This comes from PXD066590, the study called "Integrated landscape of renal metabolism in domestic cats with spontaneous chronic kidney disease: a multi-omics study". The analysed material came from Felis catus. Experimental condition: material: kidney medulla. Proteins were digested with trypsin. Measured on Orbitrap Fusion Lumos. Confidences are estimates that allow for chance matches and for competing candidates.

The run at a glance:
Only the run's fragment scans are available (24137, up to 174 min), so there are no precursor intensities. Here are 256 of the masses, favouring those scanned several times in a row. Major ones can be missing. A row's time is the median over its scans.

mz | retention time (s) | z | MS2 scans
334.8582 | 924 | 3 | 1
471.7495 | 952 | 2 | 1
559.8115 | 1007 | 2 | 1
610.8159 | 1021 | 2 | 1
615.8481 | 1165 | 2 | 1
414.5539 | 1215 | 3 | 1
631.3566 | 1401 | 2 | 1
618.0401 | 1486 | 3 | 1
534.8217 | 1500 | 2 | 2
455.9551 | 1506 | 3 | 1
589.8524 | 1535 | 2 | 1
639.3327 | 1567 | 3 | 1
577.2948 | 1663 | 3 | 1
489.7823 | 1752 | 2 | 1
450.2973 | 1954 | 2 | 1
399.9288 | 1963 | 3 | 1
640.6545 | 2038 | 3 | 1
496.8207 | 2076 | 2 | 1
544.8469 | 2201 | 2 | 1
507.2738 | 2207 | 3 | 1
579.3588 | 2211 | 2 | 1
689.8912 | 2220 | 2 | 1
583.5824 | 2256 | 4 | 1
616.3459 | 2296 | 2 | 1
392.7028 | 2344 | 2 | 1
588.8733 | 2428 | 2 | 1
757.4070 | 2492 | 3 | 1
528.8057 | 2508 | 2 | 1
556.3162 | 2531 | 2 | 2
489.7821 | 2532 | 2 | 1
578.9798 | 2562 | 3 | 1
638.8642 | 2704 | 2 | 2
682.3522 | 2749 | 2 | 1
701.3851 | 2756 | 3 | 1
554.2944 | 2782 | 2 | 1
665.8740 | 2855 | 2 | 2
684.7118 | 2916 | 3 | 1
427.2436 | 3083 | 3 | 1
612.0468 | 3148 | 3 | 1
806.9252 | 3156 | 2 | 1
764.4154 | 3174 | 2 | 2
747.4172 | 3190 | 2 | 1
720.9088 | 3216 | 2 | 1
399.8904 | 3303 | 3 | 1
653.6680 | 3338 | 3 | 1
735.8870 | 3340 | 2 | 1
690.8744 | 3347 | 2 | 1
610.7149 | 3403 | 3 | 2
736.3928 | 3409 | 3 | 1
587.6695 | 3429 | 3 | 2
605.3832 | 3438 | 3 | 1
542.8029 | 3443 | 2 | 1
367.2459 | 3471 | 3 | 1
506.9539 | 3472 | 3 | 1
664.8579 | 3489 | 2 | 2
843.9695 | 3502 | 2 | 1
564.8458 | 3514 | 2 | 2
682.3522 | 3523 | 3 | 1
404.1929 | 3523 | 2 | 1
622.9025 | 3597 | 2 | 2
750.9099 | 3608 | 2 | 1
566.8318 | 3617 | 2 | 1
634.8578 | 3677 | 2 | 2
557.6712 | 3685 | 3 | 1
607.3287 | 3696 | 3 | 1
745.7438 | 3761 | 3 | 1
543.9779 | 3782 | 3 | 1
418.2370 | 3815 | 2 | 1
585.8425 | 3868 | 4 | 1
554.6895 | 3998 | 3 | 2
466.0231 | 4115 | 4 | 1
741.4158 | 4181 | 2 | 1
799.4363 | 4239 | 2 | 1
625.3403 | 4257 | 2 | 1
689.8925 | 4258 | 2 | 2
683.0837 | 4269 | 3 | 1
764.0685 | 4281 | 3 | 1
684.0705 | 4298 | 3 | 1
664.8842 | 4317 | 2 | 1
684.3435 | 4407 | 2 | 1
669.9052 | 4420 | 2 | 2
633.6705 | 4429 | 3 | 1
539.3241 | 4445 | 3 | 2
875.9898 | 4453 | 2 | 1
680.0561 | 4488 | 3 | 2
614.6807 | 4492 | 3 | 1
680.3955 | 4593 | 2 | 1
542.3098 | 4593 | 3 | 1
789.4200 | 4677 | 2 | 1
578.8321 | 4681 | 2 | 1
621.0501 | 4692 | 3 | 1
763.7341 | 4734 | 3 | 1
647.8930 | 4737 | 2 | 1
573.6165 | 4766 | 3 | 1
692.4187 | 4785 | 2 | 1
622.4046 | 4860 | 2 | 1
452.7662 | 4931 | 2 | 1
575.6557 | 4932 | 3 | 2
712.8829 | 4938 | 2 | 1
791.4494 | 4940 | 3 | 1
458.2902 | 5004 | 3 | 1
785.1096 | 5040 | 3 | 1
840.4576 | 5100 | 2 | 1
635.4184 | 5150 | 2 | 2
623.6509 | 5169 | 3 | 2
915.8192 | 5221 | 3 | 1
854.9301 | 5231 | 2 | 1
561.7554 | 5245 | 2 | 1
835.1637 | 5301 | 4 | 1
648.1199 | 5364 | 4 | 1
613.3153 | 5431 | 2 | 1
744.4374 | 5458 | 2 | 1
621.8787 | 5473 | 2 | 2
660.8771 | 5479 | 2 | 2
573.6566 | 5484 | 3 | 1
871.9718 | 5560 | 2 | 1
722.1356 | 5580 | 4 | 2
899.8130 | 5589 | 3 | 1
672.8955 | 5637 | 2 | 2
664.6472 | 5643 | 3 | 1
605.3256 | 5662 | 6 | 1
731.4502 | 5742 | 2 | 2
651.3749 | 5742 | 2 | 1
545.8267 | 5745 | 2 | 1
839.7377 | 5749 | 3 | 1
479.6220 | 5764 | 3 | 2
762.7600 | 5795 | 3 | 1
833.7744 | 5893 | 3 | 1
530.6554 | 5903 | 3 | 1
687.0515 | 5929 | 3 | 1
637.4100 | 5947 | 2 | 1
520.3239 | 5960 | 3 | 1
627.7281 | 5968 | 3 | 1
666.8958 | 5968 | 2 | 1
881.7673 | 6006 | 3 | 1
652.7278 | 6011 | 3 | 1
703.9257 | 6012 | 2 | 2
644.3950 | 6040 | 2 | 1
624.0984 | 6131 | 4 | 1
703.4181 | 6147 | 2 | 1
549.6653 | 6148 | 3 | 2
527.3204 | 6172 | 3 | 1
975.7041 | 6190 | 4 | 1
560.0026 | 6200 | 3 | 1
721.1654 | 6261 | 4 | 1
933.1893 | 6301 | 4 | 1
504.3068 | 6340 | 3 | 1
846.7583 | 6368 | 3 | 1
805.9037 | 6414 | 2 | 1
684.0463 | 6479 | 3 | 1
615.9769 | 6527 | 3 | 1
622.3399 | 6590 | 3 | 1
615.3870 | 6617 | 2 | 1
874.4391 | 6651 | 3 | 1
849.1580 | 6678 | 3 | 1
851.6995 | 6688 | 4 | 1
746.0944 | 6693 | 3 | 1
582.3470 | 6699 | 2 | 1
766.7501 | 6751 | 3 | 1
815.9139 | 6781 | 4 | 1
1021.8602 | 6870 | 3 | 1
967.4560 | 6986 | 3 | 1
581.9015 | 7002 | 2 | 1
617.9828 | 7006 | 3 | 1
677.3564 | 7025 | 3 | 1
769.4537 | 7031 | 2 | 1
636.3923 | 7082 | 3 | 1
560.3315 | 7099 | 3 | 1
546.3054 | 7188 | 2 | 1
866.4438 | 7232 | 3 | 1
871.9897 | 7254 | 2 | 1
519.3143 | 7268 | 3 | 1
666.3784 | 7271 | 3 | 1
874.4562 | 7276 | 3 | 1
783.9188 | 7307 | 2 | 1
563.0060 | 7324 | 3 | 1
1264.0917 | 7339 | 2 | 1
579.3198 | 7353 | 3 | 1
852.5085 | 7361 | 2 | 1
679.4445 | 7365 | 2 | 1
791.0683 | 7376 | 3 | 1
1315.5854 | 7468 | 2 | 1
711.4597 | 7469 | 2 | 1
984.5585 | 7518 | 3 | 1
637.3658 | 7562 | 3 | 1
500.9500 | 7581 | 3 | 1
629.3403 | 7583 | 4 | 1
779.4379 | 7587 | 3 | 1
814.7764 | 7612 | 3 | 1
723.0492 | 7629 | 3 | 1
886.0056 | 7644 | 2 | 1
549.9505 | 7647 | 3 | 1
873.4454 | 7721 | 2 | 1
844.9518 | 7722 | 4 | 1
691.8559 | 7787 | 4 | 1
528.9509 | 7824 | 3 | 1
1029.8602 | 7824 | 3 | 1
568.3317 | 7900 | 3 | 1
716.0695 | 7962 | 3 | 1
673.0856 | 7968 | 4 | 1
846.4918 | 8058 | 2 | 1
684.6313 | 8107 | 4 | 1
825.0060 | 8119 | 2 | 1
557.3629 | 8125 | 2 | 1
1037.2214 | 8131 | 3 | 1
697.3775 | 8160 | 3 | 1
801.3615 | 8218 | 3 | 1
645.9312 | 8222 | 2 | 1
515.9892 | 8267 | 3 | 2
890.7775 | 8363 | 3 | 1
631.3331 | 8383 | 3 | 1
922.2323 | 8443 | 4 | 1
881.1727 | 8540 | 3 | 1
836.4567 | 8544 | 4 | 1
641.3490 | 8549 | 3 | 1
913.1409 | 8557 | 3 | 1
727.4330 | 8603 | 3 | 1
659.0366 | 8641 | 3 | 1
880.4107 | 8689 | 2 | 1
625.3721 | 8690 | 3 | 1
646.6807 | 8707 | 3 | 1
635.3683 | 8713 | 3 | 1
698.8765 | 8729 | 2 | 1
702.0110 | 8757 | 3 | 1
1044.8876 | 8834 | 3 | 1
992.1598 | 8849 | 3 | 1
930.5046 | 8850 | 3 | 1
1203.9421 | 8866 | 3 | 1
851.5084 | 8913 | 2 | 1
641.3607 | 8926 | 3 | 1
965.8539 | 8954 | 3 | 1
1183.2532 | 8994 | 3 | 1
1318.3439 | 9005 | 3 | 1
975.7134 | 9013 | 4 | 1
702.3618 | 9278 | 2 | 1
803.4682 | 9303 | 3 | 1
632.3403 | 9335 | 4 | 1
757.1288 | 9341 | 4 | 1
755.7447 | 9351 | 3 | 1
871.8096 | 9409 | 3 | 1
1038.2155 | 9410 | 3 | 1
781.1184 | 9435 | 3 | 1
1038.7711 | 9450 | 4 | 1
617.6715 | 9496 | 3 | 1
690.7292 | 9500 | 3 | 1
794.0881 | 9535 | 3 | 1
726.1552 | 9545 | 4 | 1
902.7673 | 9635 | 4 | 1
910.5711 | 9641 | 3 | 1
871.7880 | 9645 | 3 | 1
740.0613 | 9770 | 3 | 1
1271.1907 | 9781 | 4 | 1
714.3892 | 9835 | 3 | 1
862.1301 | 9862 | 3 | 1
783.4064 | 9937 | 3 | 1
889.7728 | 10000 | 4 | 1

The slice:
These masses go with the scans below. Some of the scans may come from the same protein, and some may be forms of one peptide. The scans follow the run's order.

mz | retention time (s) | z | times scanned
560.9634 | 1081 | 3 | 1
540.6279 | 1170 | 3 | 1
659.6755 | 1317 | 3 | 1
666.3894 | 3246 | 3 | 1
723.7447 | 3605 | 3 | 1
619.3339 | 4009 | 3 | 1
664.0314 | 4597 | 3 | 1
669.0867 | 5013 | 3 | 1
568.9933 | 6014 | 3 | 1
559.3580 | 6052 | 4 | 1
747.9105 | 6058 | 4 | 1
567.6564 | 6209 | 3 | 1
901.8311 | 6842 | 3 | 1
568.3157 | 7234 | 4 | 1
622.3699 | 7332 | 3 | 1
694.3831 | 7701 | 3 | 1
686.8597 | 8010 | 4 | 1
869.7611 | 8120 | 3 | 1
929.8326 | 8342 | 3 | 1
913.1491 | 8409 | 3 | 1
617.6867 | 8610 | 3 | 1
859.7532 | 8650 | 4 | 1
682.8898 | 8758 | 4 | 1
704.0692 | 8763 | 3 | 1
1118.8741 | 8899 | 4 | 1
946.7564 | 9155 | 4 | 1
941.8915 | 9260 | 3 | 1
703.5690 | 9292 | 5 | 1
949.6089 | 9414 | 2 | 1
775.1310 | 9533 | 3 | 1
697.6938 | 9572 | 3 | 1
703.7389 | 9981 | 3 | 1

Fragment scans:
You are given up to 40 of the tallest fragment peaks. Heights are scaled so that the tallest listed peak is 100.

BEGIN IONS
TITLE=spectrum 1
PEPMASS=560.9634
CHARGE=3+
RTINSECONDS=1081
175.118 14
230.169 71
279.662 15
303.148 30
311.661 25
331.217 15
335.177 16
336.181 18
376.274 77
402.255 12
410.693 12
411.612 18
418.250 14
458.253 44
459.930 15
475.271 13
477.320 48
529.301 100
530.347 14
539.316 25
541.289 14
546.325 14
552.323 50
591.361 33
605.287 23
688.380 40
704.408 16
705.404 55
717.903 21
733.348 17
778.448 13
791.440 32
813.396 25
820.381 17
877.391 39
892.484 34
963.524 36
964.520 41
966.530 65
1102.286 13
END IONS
Candidates:
  [+229.1629]-NNM[+15.9949]QSGVNNTK[+229.1629] (confidence 0.99)
Peak identities:
230.17  whole tag
376.27  y1
458.25  b2
477.32  y2
541.29  b3-CH4SO
591.36  y3
605.29  b3
688.38  y4-NH3
705.40  y4
733.35  b4
813.40  b6-CH4SO
820.38  b5
877.39  b6

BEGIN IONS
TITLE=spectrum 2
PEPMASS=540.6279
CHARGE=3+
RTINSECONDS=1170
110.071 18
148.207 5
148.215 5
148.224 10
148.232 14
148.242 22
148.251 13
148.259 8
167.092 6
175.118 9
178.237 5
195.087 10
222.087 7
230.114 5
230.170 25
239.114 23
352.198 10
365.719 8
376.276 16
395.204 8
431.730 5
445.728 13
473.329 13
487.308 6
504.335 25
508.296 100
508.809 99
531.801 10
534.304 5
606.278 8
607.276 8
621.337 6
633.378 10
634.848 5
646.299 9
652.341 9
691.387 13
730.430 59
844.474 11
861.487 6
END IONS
Candidates:
  THLSLSHNPEQK[+229.1629] (confidence 0.99)
Peak identities:
110.07  imm. H
230.17  whole tag
239.11  b2
352.20  b3
365.72  y4++
376.28  y1
445.73  b8++
487.31  y2-NH3
504.34  y2
534.30  b5-H2O
621.34  b6-H2O
633.38  y3
634.85  y9++
691.39  y10++
730.43  y4
844.47  y5

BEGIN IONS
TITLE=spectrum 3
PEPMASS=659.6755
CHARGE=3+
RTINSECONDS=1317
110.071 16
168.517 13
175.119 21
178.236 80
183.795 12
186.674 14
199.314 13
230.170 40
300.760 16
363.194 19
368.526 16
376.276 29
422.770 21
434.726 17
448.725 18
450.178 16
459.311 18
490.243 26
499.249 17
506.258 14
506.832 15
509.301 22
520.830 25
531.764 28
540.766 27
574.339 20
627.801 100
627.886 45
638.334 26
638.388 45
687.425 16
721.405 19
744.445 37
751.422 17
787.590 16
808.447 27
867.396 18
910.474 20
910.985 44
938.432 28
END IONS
Candidates:
  [+229.1629]-AAHSEGNTTAGLDM[+15.9949]K[+229.1629] (confidence 0.99)
Peak identities:
110.07  imm. H
230.17  whole tag
363.19  b5++
376.28  y1
448.73  b7++
459.31  y2-CH4SO
490.24  b8-H2O++
499.25  b8++
509.30  b3
540.77  b9-H2O++
574.34  y3-CH4SO
638.33  y3
687.43  y4-CH4SO
744.45  y5-CH4SO
751.42  y4
808.45  y5

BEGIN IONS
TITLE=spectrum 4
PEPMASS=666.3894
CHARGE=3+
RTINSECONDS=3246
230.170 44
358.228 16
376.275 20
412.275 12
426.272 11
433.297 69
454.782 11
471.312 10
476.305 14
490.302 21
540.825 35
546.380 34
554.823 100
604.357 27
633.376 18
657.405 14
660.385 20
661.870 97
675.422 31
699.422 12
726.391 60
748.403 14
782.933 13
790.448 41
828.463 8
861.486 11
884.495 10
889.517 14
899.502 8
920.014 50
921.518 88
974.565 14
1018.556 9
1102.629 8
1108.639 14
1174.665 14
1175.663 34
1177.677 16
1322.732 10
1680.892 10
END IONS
Candidates:
  [+229.1629]-K[+229.1629]YTGAEVDELGK[+229.1629] (confidence 0.99)
Peak identities:
230.17  whole tag
376.28  y1
426.27  b3++
433.30  y2
454.78  b4++
490.30  b5++
546.38  y3
554.82  b6++
604.36  b7++
660.39  p-H2O+++
661.87  b8++
675.42  y4
726.39  b9++
782.93  b10++
790.45  y5
889.52  y6
1018.56  y7
1108.64  b6
1322.73  b8

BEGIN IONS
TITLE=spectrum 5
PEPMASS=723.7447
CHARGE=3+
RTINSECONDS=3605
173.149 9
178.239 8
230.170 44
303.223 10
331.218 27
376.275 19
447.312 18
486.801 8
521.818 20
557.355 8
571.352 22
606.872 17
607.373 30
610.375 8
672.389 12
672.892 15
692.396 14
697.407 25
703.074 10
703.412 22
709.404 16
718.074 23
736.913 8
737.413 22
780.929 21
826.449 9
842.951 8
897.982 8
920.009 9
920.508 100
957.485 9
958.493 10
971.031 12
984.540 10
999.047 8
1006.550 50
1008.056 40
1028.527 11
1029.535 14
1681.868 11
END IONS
Candidates:
  [+229.1629]-TPGK[+229.1629]EAVAMESYAK[+229.1629] (confidence 0.99)
Peak identities:
230.17  whole tag
303.22  a1
331.22  b1
376.28  y1
447.31  y2
521.82  b6++
571.35  b7++
606.87  b8++
610.38  y3
672.39  b9++
672.89  b9++ isotope
697.41  y4
718.07  p-NH3+++
736.91  b10++
826.45  y5
920.01  y13++
957.49  y6
958.49  y6 isotope
1028.53  y7

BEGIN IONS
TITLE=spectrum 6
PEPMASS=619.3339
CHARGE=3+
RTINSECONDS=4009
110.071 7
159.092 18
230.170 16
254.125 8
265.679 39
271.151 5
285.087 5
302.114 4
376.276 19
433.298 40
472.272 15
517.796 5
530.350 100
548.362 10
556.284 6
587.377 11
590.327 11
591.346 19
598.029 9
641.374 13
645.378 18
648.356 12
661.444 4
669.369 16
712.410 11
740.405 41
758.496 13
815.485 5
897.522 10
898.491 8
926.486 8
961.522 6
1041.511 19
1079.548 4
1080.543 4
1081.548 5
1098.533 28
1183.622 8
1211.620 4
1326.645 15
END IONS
Candidates:
  NRPTSIAWDGLDPGK[+229.1629] (confidence 0.99)
Peak identities:
159.09  imm. W
230.17  whole tag
254.13  b2-NH3
265.68  y3++
271.15  b2
302.11  internal WD
376.28  y1
433.30  y2
530.35  y3
556.28  b5
641.37  a6
645.38  y4
669.37  b6
712.41  a7
740.41  b7
815.49  y6
898.49  a8
926.49  b8
1041.51  b9
1098.53  b10
1183.62  a11
1211.62  b11
1326.65  b12

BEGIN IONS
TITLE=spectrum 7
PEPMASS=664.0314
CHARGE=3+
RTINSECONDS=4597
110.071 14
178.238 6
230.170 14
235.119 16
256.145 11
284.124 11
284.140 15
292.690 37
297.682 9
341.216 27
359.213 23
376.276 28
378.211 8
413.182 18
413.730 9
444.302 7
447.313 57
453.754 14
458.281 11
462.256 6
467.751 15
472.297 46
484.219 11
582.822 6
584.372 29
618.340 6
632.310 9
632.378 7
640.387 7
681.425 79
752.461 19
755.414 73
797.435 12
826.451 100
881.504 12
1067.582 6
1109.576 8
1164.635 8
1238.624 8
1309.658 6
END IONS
Candidates:
  [+229.1629]-EIPADAPWEAPHAK[+229.1629] (confidence 0.99)
Peak identities:
110.07  imm. H
230.17  whole tag
235.12  internal PH
256.15  internal PW-CO
284.12  internal PAD
284.14  internal PW
292.69  y3++
341.22  y4++
359.21  b1
376.28  y1
413.18  internal PWE
444.30  a2
447.31  y2
472.30  b2
484.22  internal APWE
582.82  y8++
584.37  y3
618.34  y9++
640.39  b4
681.43  y4
752.46  y5
755.41  b5
826.45  b6
881.50  y6
1067.58  y7
1109.58  b8
1164.64  y8
1238.62  b9
1309.66  b10

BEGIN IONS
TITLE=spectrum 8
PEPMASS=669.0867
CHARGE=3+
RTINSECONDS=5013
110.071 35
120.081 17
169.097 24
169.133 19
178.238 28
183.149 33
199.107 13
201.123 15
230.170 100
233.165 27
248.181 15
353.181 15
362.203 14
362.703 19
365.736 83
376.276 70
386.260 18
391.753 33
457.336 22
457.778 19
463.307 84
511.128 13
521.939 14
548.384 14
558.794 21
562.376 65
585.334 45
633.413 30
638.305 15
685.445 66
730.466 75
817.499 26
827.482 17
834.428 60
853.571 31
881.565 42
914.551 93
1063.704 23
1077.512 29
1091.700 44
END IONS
Candidates:
  EVVK[+229.1629]PVPIPSPAVSK[+229.1629] (confidence 0.99)
Peak identities:
169.10  internal PA
201.12  a2
230.17  whole tag
353.18  internal PSPA
365.74  y5++
376.28  y1
391.75  b5++
457.34  internal VK[+229.1629]
457.78  y7++
463.31  y2
562.38  y3
633.41  y4
685.45  b4
730.47  y5
817.50  y6
853.57  a6
881.57  b6
914.55  y7
1063.70  a8
1091.70  b8

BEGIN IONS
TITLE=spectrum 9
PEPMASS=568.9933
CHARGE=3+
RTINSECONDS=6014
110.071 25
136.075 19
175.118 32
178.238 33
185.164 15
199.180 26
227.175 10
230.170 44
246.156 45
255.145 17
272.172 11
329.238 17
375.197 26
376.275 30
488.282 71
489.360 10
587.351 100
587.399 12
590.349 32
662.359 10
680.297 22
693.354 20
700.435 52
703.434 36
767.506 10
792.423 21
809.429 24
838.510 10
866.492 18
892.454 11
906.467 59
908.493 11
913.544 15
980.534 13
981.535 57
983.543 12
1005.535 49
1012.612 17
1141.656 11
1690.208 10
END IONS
Candidates:
  LLAEHEVNVLVLEAR (confidence 0.99)
Peak identities:
110.07  imm. H
175.12  y1
199.18  a2
227.18  b2
246.16  y2
375.20  y3
488.28  y4
587.35  y5
693.35  b6
700.44  y6
792.42  b7
906.47  b8
913.54  y8
1005.54  b9
1012.61  y9
1141.66  y10

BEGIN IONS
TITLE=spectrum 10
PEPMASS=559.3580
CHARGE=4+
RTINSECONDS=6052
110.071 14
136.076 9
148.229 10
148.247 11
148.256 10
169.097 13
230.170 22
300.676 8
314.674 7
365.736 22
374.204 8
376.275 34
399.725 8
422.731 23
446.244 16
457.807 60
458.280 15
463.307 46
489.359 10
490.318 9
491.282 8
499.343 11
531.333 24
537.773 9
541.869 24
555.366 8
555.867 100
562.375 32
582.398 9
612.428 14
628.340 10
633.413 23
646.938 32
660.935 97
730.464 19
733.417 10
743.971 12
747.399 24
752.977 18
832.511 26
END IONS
Against scan 8, the neutral mass is about 229.16 Da heavier. The peaks in common include that scan's y1, y2, y3, y4, y5 and y5++.
Candidates:
  [+229.1629]-EVVK[+229.1629]PVPIPSPAVSK[+229.1629] (confidence 0.99)
Peak identities:
169.10  internal PA
230.17  whole tag
365.74  y5++
376.28  y1
457.81  b4++
458.28  b2
463.31  y2
555.87  b6++
562.38  y3
633.41  y4
660.94  b8++
730.46  y5
743.97  b10-H2O++
752.98  b10++

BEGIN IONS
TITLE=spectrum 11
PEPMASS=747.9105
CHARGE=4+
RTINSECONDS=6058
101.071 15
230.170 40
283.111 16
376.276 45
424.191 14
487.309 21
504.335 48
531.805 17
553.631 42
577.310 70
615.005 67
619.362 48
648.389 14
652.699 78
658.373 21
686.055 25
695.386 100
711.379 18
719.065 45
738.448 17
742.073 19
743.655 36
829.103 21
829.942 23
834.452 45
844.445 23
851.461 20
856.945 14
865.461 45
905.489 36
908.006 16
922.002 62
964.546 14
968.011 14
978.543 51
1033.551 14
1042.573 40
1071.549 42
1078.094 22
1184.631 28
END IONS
Candidates:
  [+229.1629]-ERQEAEEAK[+229.1629]EALLQASQDQK[+229.1629] (confidence 0.90)
Peak identities:
101.07  imm. Q
230.17  whole tag
376.28  y1
487.31  y2-NH3
504.34  y2
553.63  b10+++
577.31  b11+++
615.01  b12+++
619.36  y3
652.70  b13+++
695.39  b14+++
719.07  b15+++
743.66  p-NH3++++
829.10  b18+++
829.94  b10++
834.45  y5
856.95  b11-NH3++
865.46  b11++
905.49  y6
922.00  b12++
978.54  b13++
1033.55  y7
1042.57  b14++
1078.09  b15++

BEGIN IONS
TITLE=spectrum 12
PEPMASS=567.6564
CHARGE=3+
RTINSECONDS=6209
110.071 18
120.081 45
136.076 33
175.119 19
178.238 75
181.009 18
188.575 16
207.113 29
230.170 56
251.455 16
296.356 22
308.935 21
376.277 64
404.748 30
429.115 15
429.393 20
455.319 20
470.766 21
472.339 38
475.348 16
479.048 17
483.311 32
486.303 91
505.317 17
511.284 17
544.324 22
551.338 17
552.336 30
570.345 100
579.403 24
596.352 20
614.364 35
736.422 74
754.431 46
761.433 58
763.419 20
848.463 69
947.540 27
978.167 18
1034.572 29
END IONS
Candidates:
  [+229.1629]-GPVSPSVSFQPLTR (confidence 0.99)
Peak identities:
120.08  imm. F
175.12  y1
230.17  whole tag
455.32  a3
483.31  b3
486.30  y4
552.34  b4-H2O
570.35  b4
596.35  y5-H2O
614.36  y5
736.42  b6-H2O
754.43  b6
761.43  y6
848.46  y7
947.54  y8
1034.57  y9

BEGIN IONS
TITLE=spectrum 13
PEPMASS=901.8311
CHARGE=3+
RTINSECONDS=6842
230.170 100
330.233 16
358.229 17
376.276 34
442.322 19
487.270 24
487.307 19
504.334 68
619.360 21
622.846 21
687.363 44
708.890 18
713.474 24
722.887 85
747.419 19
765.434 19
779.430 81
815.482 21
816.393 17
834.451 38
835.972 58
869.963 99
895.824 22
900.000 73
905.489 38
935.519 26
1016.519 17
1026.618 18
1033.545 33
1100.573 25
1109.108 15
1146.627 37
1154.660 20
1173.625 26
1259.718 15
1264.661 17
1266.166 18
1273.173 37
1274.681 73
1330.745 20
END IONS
Relative to scan 11, the neutral mass is about 285.14 Da lighter. Recurring here: scan 11's y1, y2, y3, y5, y6 and y7. Shifted by that mass, divided by the ion's charge: scan 11's b11++ to 722.89 (b9++ here), b12++ to 779.43 (b10++ here), b13++ to 835.97 (b11++ here), b14++ to 900.00 (b12++ here), b15++ to 935.52 (b13++ here).
Candidates:
  [+229.1629]-QEAEEAK[+229.1629]EALLQASQDQK[+229.1629] (confidence 0.99)
Peak identities:
230.17  whole tag
330.23  a1
358.23  b1
376.28  y1
487.27  b2
487.31  y2-NH3
504.33  y2
619.36  y3
622.85  b7++
722.89  b9++
747.42  y4
779.43  b10++
816.39  b5
834.45  y5
835.97  b11++
895.82  p-H2O+++
900.00  b12++
905.49  y6
935.52  b13++
1016.52  y7-NH3
1033.55  y7
1100.57  b16++
1109.11  y16++
1146.63  y8
1173.63  y17++
1259.72  y9
1330.75  y10

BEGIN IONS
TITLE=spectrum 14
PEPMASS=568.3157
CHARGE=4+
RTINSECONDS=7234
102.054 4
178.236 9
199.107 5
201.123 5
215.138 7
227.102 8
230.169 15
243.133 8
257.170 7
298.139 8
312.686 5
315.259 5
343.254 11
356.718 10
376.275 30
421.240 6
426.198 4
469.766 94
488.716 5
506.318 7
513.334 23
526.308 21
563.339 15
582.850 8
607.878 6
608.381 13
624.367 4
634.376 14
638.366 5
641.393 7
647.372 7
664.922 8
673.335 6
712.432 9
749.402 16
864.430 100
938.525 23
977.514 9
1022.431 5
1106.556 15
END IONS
Candidates:
  [+229.1629]-IYGADDIELLPEAQHK[+229.1629] (confidence 0.99)
Peak identities:
102.05  imm. E
199.11  internal PE-CO
215.14  internal IE-CO
227.10  internal PE
230.17  whole tag
243.13  internal IE
257.17  y2++
298.14  internal PEA
312.69  y3-NH3++
315.26  a1
343.25  b1
356.72  y4++
376.28  y1
421.24  y5++
426.20  internal PEAQ
469.77  y6++
506.32  b2
513.33  y2
526.31  y7++
563.34  b3
582.85  y8++
624.37  y3-NH3
634.38  b4
638.37  y9-H2O++
641.39  y3
647.37  y9++
712.43  y4
749.40  b5
864.43  b6
938.53  y6
977.51  b7
1106.56  b8

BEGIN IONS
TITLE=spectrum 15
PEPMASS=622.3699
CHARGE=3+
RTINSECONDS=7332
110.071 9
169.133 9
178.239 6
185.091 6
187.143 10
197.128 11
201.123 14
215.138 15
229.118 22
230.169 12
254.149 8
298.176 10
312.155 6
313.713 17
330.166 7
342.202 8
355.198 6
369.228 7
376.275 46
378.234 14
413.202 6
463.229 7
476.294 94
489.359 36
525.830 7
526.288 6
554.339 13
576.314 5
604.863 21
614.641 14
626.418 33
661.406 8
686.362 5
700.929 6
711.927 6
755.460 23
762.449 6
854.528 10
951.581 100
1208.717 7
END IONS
Candidates:
  LDITTLTGVPVEHIK[+229.1629] (confidence 0.99)
Peak identities:
110.07  imm. H
169.13  internal VP-CO
187.14  internal IT-CO
197.13  internal VP
201.12  a2
215.14  internal IT
229.12  b2
230.17  whole tag
254.15  internal GVP
312.16  internal DIT-H2O
313.71  y3++
330.17  internal DIT
342.20  b3
355.20  internal TGVP
369.23  y4-H2O++
376.28  y1
378.23  y4++
463.23  internal PVEH
476.29  y6++
489.36  y2
525.83  y7++
526.29  b5-H2O
554.34  y8++
576.31  internal PVEHI
604.86  y9++
626.42  y3
661.41  y10++
711.93  y11++
755.46  y4
762.45  y12++
854.53  y5
951.58  y6
1208.72  y9

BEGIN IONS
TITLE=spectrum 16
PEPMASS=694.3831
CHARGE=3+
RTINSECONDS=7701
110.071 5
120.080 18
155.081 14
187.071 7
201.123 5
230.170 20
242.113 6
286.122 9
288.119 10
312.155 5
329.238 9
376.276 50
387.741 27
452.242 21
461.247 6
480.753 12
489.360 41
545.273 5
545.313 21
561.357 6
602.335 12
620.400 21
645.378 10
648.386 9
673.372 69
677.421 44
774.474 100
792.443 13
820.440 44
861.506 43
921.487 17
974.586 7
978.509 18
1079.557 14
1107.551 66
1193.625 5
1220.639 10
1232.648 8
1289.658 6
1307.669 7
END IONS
Candidates:
  [+229.1629]-VTN[+0.9840]GAFTGEISPGMIK[+229.1629] (confidence 0.98)
Peak identities:
120.08  imm. F
155.08  internal PG
187.07  internal GE
201.12  internal IS
230.17  whole tag
242.11  internal SPG
286.12  internal PGM
288.12  internal TGE
329.24  b1
376.28  y1
387.74  y5++
489.36  y2
545.31  b3
602.34  b4
620.40  y3
645.38  a5
673.37  b5
677.42  y4
774.47  y5
792.44  a6
820.44  b6
861.51  y6
921.49  b7
974.59  y7
978.51  b8
1079.56  a9
1107.55  b9
1220.64  b10
1289.66  b11-H2O
1307.67  b11

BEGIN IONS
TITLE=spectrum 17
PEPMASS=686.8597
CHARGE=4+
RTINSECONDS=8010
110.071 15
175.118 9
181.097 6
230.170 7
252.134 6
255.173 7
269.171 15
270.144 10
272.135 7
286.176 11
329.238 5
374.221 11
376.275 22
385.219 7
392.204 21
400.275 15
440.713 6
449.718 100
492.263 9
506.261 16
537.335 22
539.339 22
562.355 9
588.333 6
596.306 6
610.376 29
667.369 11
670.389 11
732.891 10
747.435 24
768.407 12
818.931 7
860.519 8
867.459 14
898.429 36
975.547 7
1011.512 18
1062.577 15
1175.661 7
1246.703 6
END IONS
Candidates:
  [+229.1629]-VAHMDDLPTAMSALSDLHAYK[+229.1629] (confidence 0.99)
Peak identities:
110.07  imm. H
230.17  whole tag
252.13  internal PTA-H2O
269.17  b3++
270.14  internal PTA
329.24  b1
374.22  y4++
376.28  y1
392.20  b5++
400.28  b2
440.71  b6-H2O++
449.72  b6++
506.26  b7++
537.34  b3
539.34  y2
588.33  y8++
596.31  b9-H2O++
610.38  y3
667.37  y10++
732.89  y11++
747.44  y4
768.41  y12++
818.93  y13++
860.52  y5
867.46  y14++
898.43  b6
975.55  y6
1011.51  b7
1062.58  y7
1175.66  y8
1246.70  y9

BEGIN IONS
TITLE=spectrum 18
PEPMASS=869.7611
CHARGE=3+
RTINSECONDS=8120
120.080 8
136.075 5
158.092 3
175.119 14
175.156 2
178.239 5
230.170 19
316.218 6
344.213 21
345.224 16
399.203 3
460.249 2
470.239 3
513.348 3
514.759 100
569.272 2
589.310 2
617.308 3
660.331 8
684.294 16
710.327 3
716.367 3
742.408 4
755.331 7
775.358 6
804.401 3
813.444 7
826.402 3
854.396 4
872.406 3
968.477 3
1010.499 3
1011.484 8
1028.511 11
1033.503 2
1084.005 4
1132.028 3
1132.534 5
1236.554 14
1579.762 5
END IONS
Candidates:
  [+229.1629]-NPPGFAFVEFEDPRDAEDAVR (confidence 0.99)
Peak identities:
120.08  imm. F
158.09  y1-NH3
175.12  y1
230.17  whole tag
316.22  a1
344.21  b1
345.22  y3
399.20  internal PPGF
460.25  y4
470.24  internal PPGFA
514.76  y9++
617.31  internal PPGFAF
660.33  y6
684.29  internal PRDAED
710.33  y12++
742.41  b5
775.36  y7
813.44  b6
1010.50  y9-H2O
1011.48  y9-NH3
1028.51  y9
1084.01  y19++
1132.03  b18++
1132.53  y20++
1579.76  b12

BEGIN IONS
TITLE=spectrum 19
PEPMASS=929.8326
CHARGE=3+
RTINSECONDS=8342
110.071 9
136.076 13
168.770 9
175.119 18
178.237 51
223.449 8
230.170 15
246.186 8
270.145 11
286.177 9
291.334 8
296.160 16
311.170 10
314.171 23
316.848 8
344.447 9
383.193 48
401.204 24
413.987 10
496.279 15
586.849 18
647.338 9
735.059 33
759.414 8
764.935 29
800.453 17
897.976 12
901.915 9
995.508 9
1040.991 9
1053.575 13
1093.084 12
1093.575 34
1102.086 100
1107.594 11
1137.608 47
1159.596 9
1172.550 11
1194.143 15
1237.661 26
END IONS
Candidates:
  [+42.0106]-ASLSLAPVNIFK[+229.1629]AGADEERAETAR (confidence 0.90)
Peak identities:
175.12  y1
230.17  whole tag
286.18  a3
296.16  b3-H2O
311.17  internal PVN
314.17  b3
383.19  b4-H2O
401.20  b4
496.28  b5-H2O
995.51  y16-NH3++
1093.08  y18-H2O++
1093.58  y18-NH3++
1102.09  y18++
1137.61  y19++
1194.14  y20++
1237.66  y21++

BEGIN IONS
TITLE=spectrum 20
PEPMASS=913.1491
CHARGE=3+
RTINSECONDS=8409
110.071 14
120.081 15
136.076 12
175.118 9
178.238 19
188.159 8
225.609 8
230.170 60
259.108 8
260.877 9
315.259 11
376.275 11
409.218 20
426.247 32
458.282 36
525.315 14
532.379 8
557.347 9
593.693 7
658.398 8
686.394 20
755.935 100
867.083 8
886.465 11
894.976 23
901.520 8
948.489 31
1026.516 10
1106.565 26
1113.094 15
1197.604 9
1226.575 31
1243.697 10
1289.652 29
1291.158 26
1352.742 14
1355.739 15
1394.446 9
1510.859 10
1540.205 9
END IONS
Candidates:
  [+229.1629]-IDVEFDYDGPLMK[+229.1629]TEVPGPR at M+1 (confidence 0.99)
Peak identities:
120.08  imm. F
136.08  imm. Y
175.12  y1
230.17  whole tag
315.26  a1
409.22  y4-NH3
426.25  y4
458.28  b2
525.32  y5
557.35  b3
658.40  a4
686.39  b4
755.94  y12++
886.47  y14-NH3++
894.98  y14++
948.49  b6
1106.57  b15++
1197.60  y19++
1226.58  b8
1243.70  y9
1510.86  y12

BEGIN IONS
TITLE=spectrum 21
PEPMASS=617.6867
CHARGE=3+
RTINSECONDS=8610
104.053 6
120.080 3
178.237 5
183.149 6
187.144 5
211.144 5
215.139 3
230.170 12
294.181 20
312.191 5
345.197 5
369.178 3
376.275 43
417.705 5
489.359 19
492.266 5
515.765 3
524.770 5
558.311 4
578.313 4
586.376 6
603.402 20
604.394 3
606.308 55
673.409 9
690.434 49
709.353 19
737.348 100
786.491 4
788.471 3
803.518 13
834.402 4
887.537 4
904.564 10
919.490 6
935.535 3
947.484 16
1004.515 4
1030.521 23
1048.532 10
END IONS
Candidates:
  [+229.1629]-DFNMPLTISNLK[+229.1629] (confidence 0.99)
Peak identities:
104.05  imm. M
120.08  imm. F
183.15  internal PL-CO
187.14  internal LT-CO
211.14  internal PL
215.14  internal LT
230.17  whole tag
294.18  internal PLT-H2O
312.19  internal PLT
345.20  b1
376.28  y1
489.36  y2
492.27  b2
578.31  a3
586.38  y3-NH3
603.40  y3
606.31  b3
673.41  y4-NH3
690.43  y4
709.35  a4
737.35  b4
786.49  y5-NH3
803.52  y5
834.40  b5
887.54  y6-NH3
904.56  y6
919.49  a6
947.48  b6
1030.52  b7-H2O
1048.53  b7

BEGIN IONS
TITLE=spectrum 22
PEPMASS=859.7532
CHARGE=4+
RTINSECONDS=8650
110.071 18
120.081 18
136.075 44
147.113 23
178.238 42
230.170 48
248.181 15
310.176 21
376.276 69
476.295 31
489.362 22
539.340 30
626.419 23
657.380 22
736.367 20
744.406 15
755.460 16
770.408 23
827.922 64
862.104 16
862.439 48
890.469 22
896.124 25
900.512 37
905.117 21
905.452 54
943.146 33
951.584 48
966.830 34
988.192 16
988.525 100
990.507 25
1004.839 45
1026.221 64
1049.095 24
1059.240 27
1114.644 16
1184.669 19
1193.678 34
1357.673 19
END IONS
Relative to scan 15, this peptide measures about 1570.90 Da heavier. The peaks in common include scan 15's y1, y2, y3, y4, y6 and y6++.
Candidates:
  [+229.1629]-DAQLITVDEK[+229.1629]LDITTLTGVPVEHIK[+229.1629] (confidence 0.90)
Peak identities:
110.07  imm. H
230.17  whole tag
376.28  y1
476.30  y6++
489.36  y2
626.42  y3
657.38  b4
755.46  y4
900.51  b12++
951.58  y6
1049.10  b15-H2O++
1114.64  b16++
1184.67  b18-H2O++
1193.68  b18++

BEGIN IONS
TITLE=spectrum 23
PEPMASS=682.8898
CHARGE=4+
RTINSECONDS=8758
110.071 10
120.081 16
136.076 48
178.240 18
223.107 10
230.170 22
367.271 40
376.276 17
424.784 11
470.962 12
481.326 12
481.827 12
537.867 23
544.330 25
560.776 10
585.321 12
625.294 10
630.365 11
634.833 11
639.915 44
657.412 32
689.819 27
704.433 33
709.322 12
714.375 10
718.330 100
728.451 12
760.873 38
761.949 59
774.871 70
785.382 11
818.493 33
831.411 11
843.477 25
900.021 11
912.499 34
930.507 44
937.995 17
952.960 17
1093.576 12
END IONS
Candidates:
  [+229.1629]-LGGSLADSYLDEGFLLDK[+229.1629]K[+229.1629] (confidence 0.99)
Peak identities:
120.08  imm. F
136.08  imm. Y
230.17  whole tag
367.27  y2++
376.28  y1
424.78  y3++
481.33  y4++
481.83  y4++ isotope
537.87  y5++
544.33  b4
639.92  y7++
657.41  b5
704.43  y8++
728.45  b6
761.95  y9++
818.49  y10++
843.48  b7
900.02  y11++
912.50  b8-H2O
930.51  b8
1093.58  b9

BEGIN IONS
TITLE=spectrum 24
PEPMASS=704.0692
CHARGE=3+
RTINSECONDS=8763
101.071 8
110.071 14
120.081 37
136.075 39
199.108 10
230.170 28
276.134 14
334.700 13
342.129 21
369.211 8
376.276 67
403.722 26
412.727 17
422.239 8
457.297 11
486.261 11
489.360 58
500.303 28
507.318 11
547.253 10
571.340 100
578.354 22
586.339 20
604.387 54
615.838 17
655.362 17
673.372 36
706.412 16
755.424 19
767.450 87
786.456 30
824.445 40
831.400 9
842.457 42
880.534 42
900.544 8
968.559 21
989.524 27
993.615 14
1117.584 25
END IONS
Candidates:
  [+229.1629]-AAQAPSSFQLLYDLK[+229.1629] (confidence 0.99)
Peak identities:
101.07  imm. Q
120.08  imm. F
136.08  imm. Y
230.17  whole tag
276.13  internal FQ
376.28  y1
489.36  y2
500.30  b3
547.25  internal PSSFQ
571.34  b4
604.39  y3
755.42  b6
767.45  y4
824.45  b7-H2O
842.46  b7
880.53  y5
989.52  b8
993.62  y6
1117.58  b9

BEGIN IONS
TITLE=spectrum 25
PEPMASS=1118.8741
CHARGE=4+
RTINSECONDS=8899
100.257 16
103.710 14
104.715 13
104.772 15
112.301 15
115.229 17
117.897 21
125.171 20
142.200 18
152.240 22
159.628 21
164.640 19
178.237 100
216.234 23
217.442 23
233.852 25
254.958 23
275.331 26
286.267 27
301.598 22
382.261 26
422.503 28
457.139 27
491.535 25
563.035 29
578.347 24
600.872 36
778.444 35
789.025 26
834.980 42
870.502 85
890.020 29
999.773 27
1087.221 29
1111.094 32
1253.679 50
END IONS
Candidates:
  [+229.1629]-QSK[+229.1629]PVTTPEEIAQVATISANGDK[+229.1629]EIGNIISDAMK[+229.1629] (confidence 0.60)
Peak identities:
578.35  y3
600.87  b7++
778.44  b10++
834.98  b11++
870.50  b12++
1111.09  y17++
1253.68  y20++

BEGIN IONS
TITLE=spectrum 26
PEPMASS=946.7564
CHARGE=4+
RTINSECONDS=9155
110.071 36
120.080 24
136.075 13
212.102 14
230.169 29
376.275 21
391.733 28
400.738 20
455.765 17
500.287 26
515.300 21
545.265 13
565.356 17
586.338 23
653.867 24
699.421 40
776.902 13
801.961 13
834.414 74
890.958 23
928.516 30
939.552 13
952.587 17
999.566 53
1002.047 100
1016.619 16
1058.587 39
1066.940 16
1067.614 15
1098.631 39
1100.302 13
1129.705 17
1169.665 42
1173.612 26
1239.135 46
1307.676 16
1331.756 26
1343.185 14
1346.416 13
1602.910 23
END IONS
Candidates:
  [+229.1629]-VADALTQAVAHMDDLPTAMSALSDLHAYK[+229.1629]LR at M+1 (confidence 0.99)
Peak identities:
110.07  imm. H
136.08  imm. Y
230.17  whole tag
515.30  b3
565.36  y7++
586.34  b4
653.87  b11++
699.42  b5
776.90  b13++
801.96  y12++
834.41  b14++
890.96  b15++
928.52  b7
999.57  b8
1002.05  y16++
1016.62  y6
1058.59  y17++
1098.63  b9
1129.71  y7
1169.67  b10
1173.61  y19++
1239.14  y20++
1307.68  y21++
1331.76  y9
1343.19  y22++
1602.91  y12

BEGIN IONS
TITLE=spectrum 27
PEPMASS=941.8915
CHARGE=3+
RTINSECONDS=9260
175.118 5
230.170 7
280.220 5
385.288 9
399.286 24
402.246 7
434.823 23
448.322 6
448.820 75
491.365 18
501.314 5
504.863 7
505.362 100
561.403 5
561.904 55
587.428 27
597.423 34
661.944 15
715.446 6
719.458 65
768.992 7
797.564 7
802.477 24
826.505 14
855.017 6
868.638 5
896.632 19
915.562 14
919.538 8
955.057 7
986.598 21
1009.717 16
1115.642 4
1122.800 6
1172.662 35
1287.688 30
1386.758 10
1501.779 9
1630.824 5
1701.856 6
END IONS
Candidates:
  [+229.1629]-K[+229.1629]PLVIIAEDVDGEALSTLVLNR (confidence 0.99)
Peak identities:
175.12  y1
230.17  whole tag
399.29  b3++
402.25  y3
448.82  b4++
501.31  y4
505.36  b5++
561.90  b6++
587.43  b1
597.42  b7++
661.94  b8++
715.45  y6
719.46  b9++
768.99  b10++
797.56  b3
802.48  y7
826.51  b11++
855.02  b12++
868.64  a4
896.63  b4
915.56  y8
919.54  b13++
955.06  b14++
986.60  y9
1009.72  b5
1115.64  y10
1122.80  b6
1172.66  y11
1287.69  y12
1386.76  y13
1501.78  y14
1630.82  y15
1701.86  y16

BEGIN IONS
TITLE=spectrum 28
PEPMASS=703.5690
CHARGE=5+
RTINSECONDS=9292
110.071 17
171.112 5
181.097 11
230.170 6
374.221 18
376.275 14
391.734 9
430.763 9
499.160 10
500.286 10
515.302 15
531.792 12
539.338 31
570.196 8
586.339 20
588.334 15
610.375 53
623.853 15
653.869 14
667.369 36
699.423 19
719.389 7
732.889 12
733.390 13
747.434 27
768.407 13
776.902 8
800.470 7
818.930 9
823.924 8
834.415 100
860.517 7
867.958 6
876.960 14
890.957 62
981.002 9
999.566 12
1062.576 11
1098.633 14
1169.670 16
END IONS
Compared with scan 17, the neutral mass is about 769.40 Da heavier. The peaks in common include scan 17's y4++, y5, y7, y8++, y10++, y11++, y12++ and y13++. Shifted by that mass, divided by the ion's charge: scan 17's b1 to 1098.63 (b9 here), b2 to 1169.67 (b10 here), b3++ to 653.87 (b11++ here), b5++ to 776.90 (b13++ here), b6++ to 834.42 (b14++ here).
Candidates:
  [+229.1629]-VADALTQAVAHMDDLPTAMSALSDLHAYK[+229.1629] (confidence 0.99)
Peak identities:
110.07  imm. H
171.11  internal AV
230.17  whole tag
374.22  y4++
376.28  y1
430.76  y5++
499.16  internal HMDD
515.30  b3
531.79  y7++
539.34  y2
586.34  b4
588.33  y8++
610.38  y3
623.85  y9++
653.87  b11++
667.37  y10++
699.42  b5
719.39  b12++
732.89  y11++
733.39  y11++ isotope
747.43  y4
768.41  y12++
776.90  b13++
800.47  b6
818.93  y13++
834.42  b14++
860.52  y5
890.96  b15++
981.00  b17-H2O++
999.57  b8
1062.58  y7
1098.63  b9
1169.67  b10

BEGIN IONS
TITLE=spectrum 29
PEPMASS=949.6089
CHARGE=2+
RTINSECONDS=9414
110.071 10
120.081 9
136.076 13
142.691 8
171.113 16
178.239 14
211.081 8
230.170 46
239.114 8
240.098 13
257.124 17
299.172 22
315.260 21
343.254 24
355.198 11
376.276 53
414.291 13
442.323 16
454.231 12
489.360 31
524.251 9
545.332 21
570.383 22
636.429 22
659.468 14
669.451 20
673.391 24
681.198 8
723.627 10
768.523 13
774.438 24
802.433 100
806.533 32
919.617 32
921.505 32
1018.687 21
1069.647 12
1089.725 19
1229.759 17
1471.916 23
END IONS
Candidates:
  [+229.1629]-IVQVVTAEAVAVLK[+229.1629] (confidence 0.99)
Peak identities:
230.17  whole tag
315.26  a1
343.25  b1
376.28  y1
442.32  b2
489.36  y2
570.38  b3
659.47  y4
669.45  b4
768.52  b5
1069.65  b8
1229.76  y10

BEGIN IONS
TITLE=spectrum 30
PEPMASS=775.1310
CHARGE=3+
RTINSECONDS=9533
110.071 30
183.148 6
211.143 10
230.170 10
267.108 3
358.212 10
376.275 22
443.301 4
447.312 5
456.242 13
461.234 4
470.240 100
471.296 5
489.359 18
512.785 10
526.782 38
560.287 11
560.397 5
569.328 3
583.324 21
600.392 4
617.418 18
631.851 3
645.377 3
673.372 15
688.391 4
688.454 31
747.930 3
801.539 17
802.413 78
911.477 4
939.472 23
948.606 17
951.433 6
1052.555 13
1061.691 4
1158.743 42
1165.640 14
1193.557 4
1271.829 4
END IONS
Candidates:
  [+229.1629]-DNTIEHLLPLFLAQLK[+229.1629] (confidence 0.99)
Peak identities:
110.07  imm. H
183.15  internal LP-CO
211.14  internal LP
230.17  whole tag
267.11  internal EH
358.21  internal PLF
376.28  y1
461.23  b6-H2O++
470.24  b6++
471.30  internal LPLF
489.36  y2
526.78  b7++
560.29  b3
583.32  b8++
600.39  y3-NH3
617.42  y3
631.85  b9++
645.38  a4
673.37  b4
688.39  b10++
688.45  y4
801.54  y5
802.41  b5
911.48  a6
939.47  b6
948.61  y6
1052.56  b7
1061.69  y7
1158.74  y8
1165.64  b8
1271.83  y9

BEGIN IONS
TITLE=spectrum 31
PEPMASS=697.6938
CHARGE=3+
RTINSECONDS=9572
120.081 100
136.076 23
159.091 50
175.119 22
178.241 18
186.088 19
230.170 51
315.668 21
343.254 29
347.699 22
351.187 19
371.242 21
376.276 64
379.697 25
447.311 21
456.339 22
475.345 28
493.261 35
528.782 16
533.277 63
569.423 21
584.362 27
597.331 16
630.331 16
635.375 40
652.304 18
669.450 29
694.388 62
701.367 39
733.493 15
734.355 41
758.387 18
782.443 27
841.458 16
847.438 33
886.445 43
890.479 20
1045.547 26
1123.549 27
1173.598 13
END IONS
Candidates:
  [+229.1629]-EYPDLFEWFC[+57.0215]VK[+229.1629] (confidence 0.99)
Peak identities:
120.08  imm. F
136.08  imm. Y
159.09  imm. W
230.17  whole tag
376.28  y1
475.35  y2
635.38  y3
734.36  b4
782.44  y4
847.44  b5
1123.55  b7

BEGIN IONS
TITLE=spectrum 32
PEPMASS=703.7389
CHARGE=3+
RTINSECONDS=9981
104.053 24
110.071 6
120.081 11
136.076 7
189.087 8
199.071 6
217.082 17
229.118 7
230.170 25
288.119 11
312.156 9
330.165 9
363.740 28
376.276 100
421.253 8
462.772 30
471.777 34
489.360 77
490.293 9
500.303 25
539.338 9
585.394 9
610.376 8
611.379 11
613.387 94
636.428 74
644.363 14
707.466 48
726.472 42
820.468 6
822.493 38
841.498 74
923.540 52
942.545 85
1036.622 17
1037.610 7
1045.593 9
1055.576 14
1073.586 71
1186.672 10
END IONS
Candidates:
  [+229.1629]-VGNIIDTMITDAFLK[+229.1629] (confidence 0.99)
Peak identities:
104.05  imm. M
120.08  imm. F
189.09  internal DT-CO
199.07  internal DT-H2O
217.08  internal DT
229.12  internal ID
230.17  whole tag
288.12  internal TDA
312.16  internal IDT-H2O
330.17  internal IDT
376.28  y1
489.36  y2
500.30  b3
585.39  a4
613.39  b4
636.43  y3
707.47  y4
726.47  b5
822.49  y5
841.50  b6
923.54  y6
942.55  b7
1036.62  y7
1045.59  a8
1055.58  b8-H2O
1073.59  b8
1186.67  b9

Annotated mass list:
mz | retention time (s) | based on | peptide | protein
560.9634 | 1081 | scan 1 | [+229.1629]-NNM[+15.9949]QSGVNNTK[+229.1629] | NDUFS4
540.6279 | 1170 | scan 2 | THLSLSHNPEQK[+229.1629] | MTHFD1
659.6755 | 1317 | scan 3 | [+229.1629]-AAHSEGNTTAGLDM[+15.9949]K[+229.1629] | CCT2
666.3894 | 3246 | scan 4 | [+229.1629]-K[+229.1629]YTGAEVDELGK[+229.1629] | PEBP1
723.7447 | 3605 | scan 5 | [+229.1629]-TPGK[+229.1629]EAVAMESYAK[+229.1629] | CCT2
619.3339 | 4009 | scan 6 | NRPTSIAWDGLDPGK[+229.1629] | PEBP1
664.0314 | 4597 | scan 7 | [+229.1629]-EIPADAPWEAPHAK[+229.1629] | MAOA
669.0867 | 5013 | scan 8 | EVVK[+229.1629]PVPIPSPAVSK[+229.1629] | PDLIM5
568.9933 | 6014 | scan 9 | LLAEHEVNVLVLEAR | MAOA
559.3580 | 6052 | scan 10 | [+229.1629]-EVVK[+229.1629]PVPIPSPAVSK[+229.1629] | PDLIM5
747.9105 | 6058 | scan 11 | [+229.1629]-ERQEAEEAK[+229.1629]EALLQASQDQK[+229.1629] | MSN
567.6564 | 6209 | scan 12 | [+229.1629]-GPVSPSVSFQPLTR | MAVS
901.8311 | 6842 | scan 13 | [+229.1629]-QEAEEAK[+229.1629]EALLQASQDQK[+229.1629] | MSN
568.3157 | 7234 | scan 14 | [+229.1629]-IYGADDIELLPEAQHK[+229.1629] | MTHFD1
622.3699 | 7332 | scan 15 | LDITTLTGVPVEHIK[+229.1629] | NDUFS4
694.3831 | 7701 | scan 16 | [+229.1629]-VTN[+0.9840]GAFTGEISPGMIK[+229.1629] | USP5
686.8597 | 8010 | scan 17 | [+229.1629]-VAHMDDLPTAMSALSDLHAYK[+229.1629] | HBA (or a close relative)
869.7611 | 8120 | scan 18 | [+229.1629]-NPPGFAFVEFEDPRDAEDAVR | SRSF7
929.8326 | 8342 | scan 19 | [+42.0106]-ASLSLAPVNIFK[+229.1629]AGADEERAETAR | CCT2
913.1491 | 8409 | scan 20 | [+229.1629]-IDVEFDYDGPLMK[+229.1629]TEVPGPR at M+1 | ABAT
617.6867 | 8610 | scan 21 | [+229.1629]-DFNMPLTISNLK[+229.1629] | PDLIM5
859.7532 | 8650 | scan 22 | [+229.1629]-DAQLITVDEK[+229.1629]LDITTLTGVPVEHIK[+229.1629] | NDUFS4
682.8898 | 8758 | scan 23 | [+229.1629]-LGGSLADSYLDEGFLLDK[+229.1629]K[+229.1629] | CCT2
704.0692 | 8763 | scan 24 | [+229.1629]-AAQAPSSFQLLYDLK[+229.1629] | MTHFD1
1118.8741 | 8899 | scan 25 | [+229.1629]-QSK[+229.1629]PVTTPEEIAQVATISANGDK[+229.1629]EIGNIISDAMK[+229.1629] (uncertain) | 60 kDa heat shock protein, mitochondrial (A0ABI7YC12), if the peptide is right
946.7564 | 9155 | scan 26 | [+229.1629]-VADALTQAVAHMDDLPTAMSALSDLHAYK[+229.1629]LR at M+1 | HBA (or a close relative)
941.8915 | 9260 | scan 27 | [+229.1629]-K[+229.1629]PLVIIAEDVDGEALSTLVLNR | 60 kDa heat shock protein, mitochondrial (A0ABI7YC12)
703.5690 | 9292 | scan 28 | [+229.1629]-VADALTQAVAHMDDLPTAMSALSDLHAYK[+229.1629] | HBA (or a close relative)
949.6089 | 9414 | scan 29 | [+229.1629]-IVQVVTAEAVAVLK[+229.1629] | MAP2
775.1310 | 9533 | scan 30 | [+229.1629]-DNTIEHLLPLFLAQLK[+229.1629] | PPP2R1A
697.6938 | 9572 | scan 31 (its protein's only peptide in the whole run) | [+229.1629]-EYPDLFEWFC[+57.0215]VK[+229.1629] | CRELD2 (rests on one peptide)
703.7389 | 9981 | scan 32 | [+229.1629]-VGNIIDTMITDAFLK[+229.1629] | SAMHD1

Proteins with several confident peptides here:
- Scans 1, 15 and 22: 3 peptides of NADH dehydrogenase [ubiquinone] iron-sulfur protein 4, mitochondrial (NDUFS4, A0ABI7XQT1). These scans cover residues 49-73 and 85-95 of its 220 residues.
- Scans 2, 14 and 24: 3 peptides of C-1-tetrahydrofolate synthase, cytoplasmic (MTHFD1, A0ABI8A560). These scans cover residues 805-819, 833-848 and 867-878 of its 935 residues.
- Scans 3, 5, 19 and 23: 4 peptides of T-complex protein 1 subunit beta (CCT2, A0ABI7WXP9). These scans cover residues 2-25, 205-223, 428-441 and 467-481 of its 535 residues.
- Scans 4 and 6: 2 peptides of Phosphatidylethanolamine-binding protein 1 (PEBP1, A0ABI7Z938). These scans cover residues 71-82 and 91-105 of its 230 residues.
- Scans 7 and 9: 2 peptides of Amine oxidase (MAOA, A0ABI7VTN5). These scans cover residues 630-644 and 736-749 of its 1126 residues.
- Scans 8, 10 and 21: 2 peptides of PDZ and LIM domain 5 (PDLIM5, A0ABI7XXG6). These scans cover residues 23-34 and 102-116 of its 634 residues.
- Scans 11 and 13: 2 peptides of FERM domain-containing protein (MSN, A0ABI7X2K5). These scans cover residues 468-487 of its 653 residues.
- Scans 17, 26 and 28: 3 peptides of Hemoglobin subunit alpha (HBA, P07405). These scans cover residues 62-92 of its 141 residues.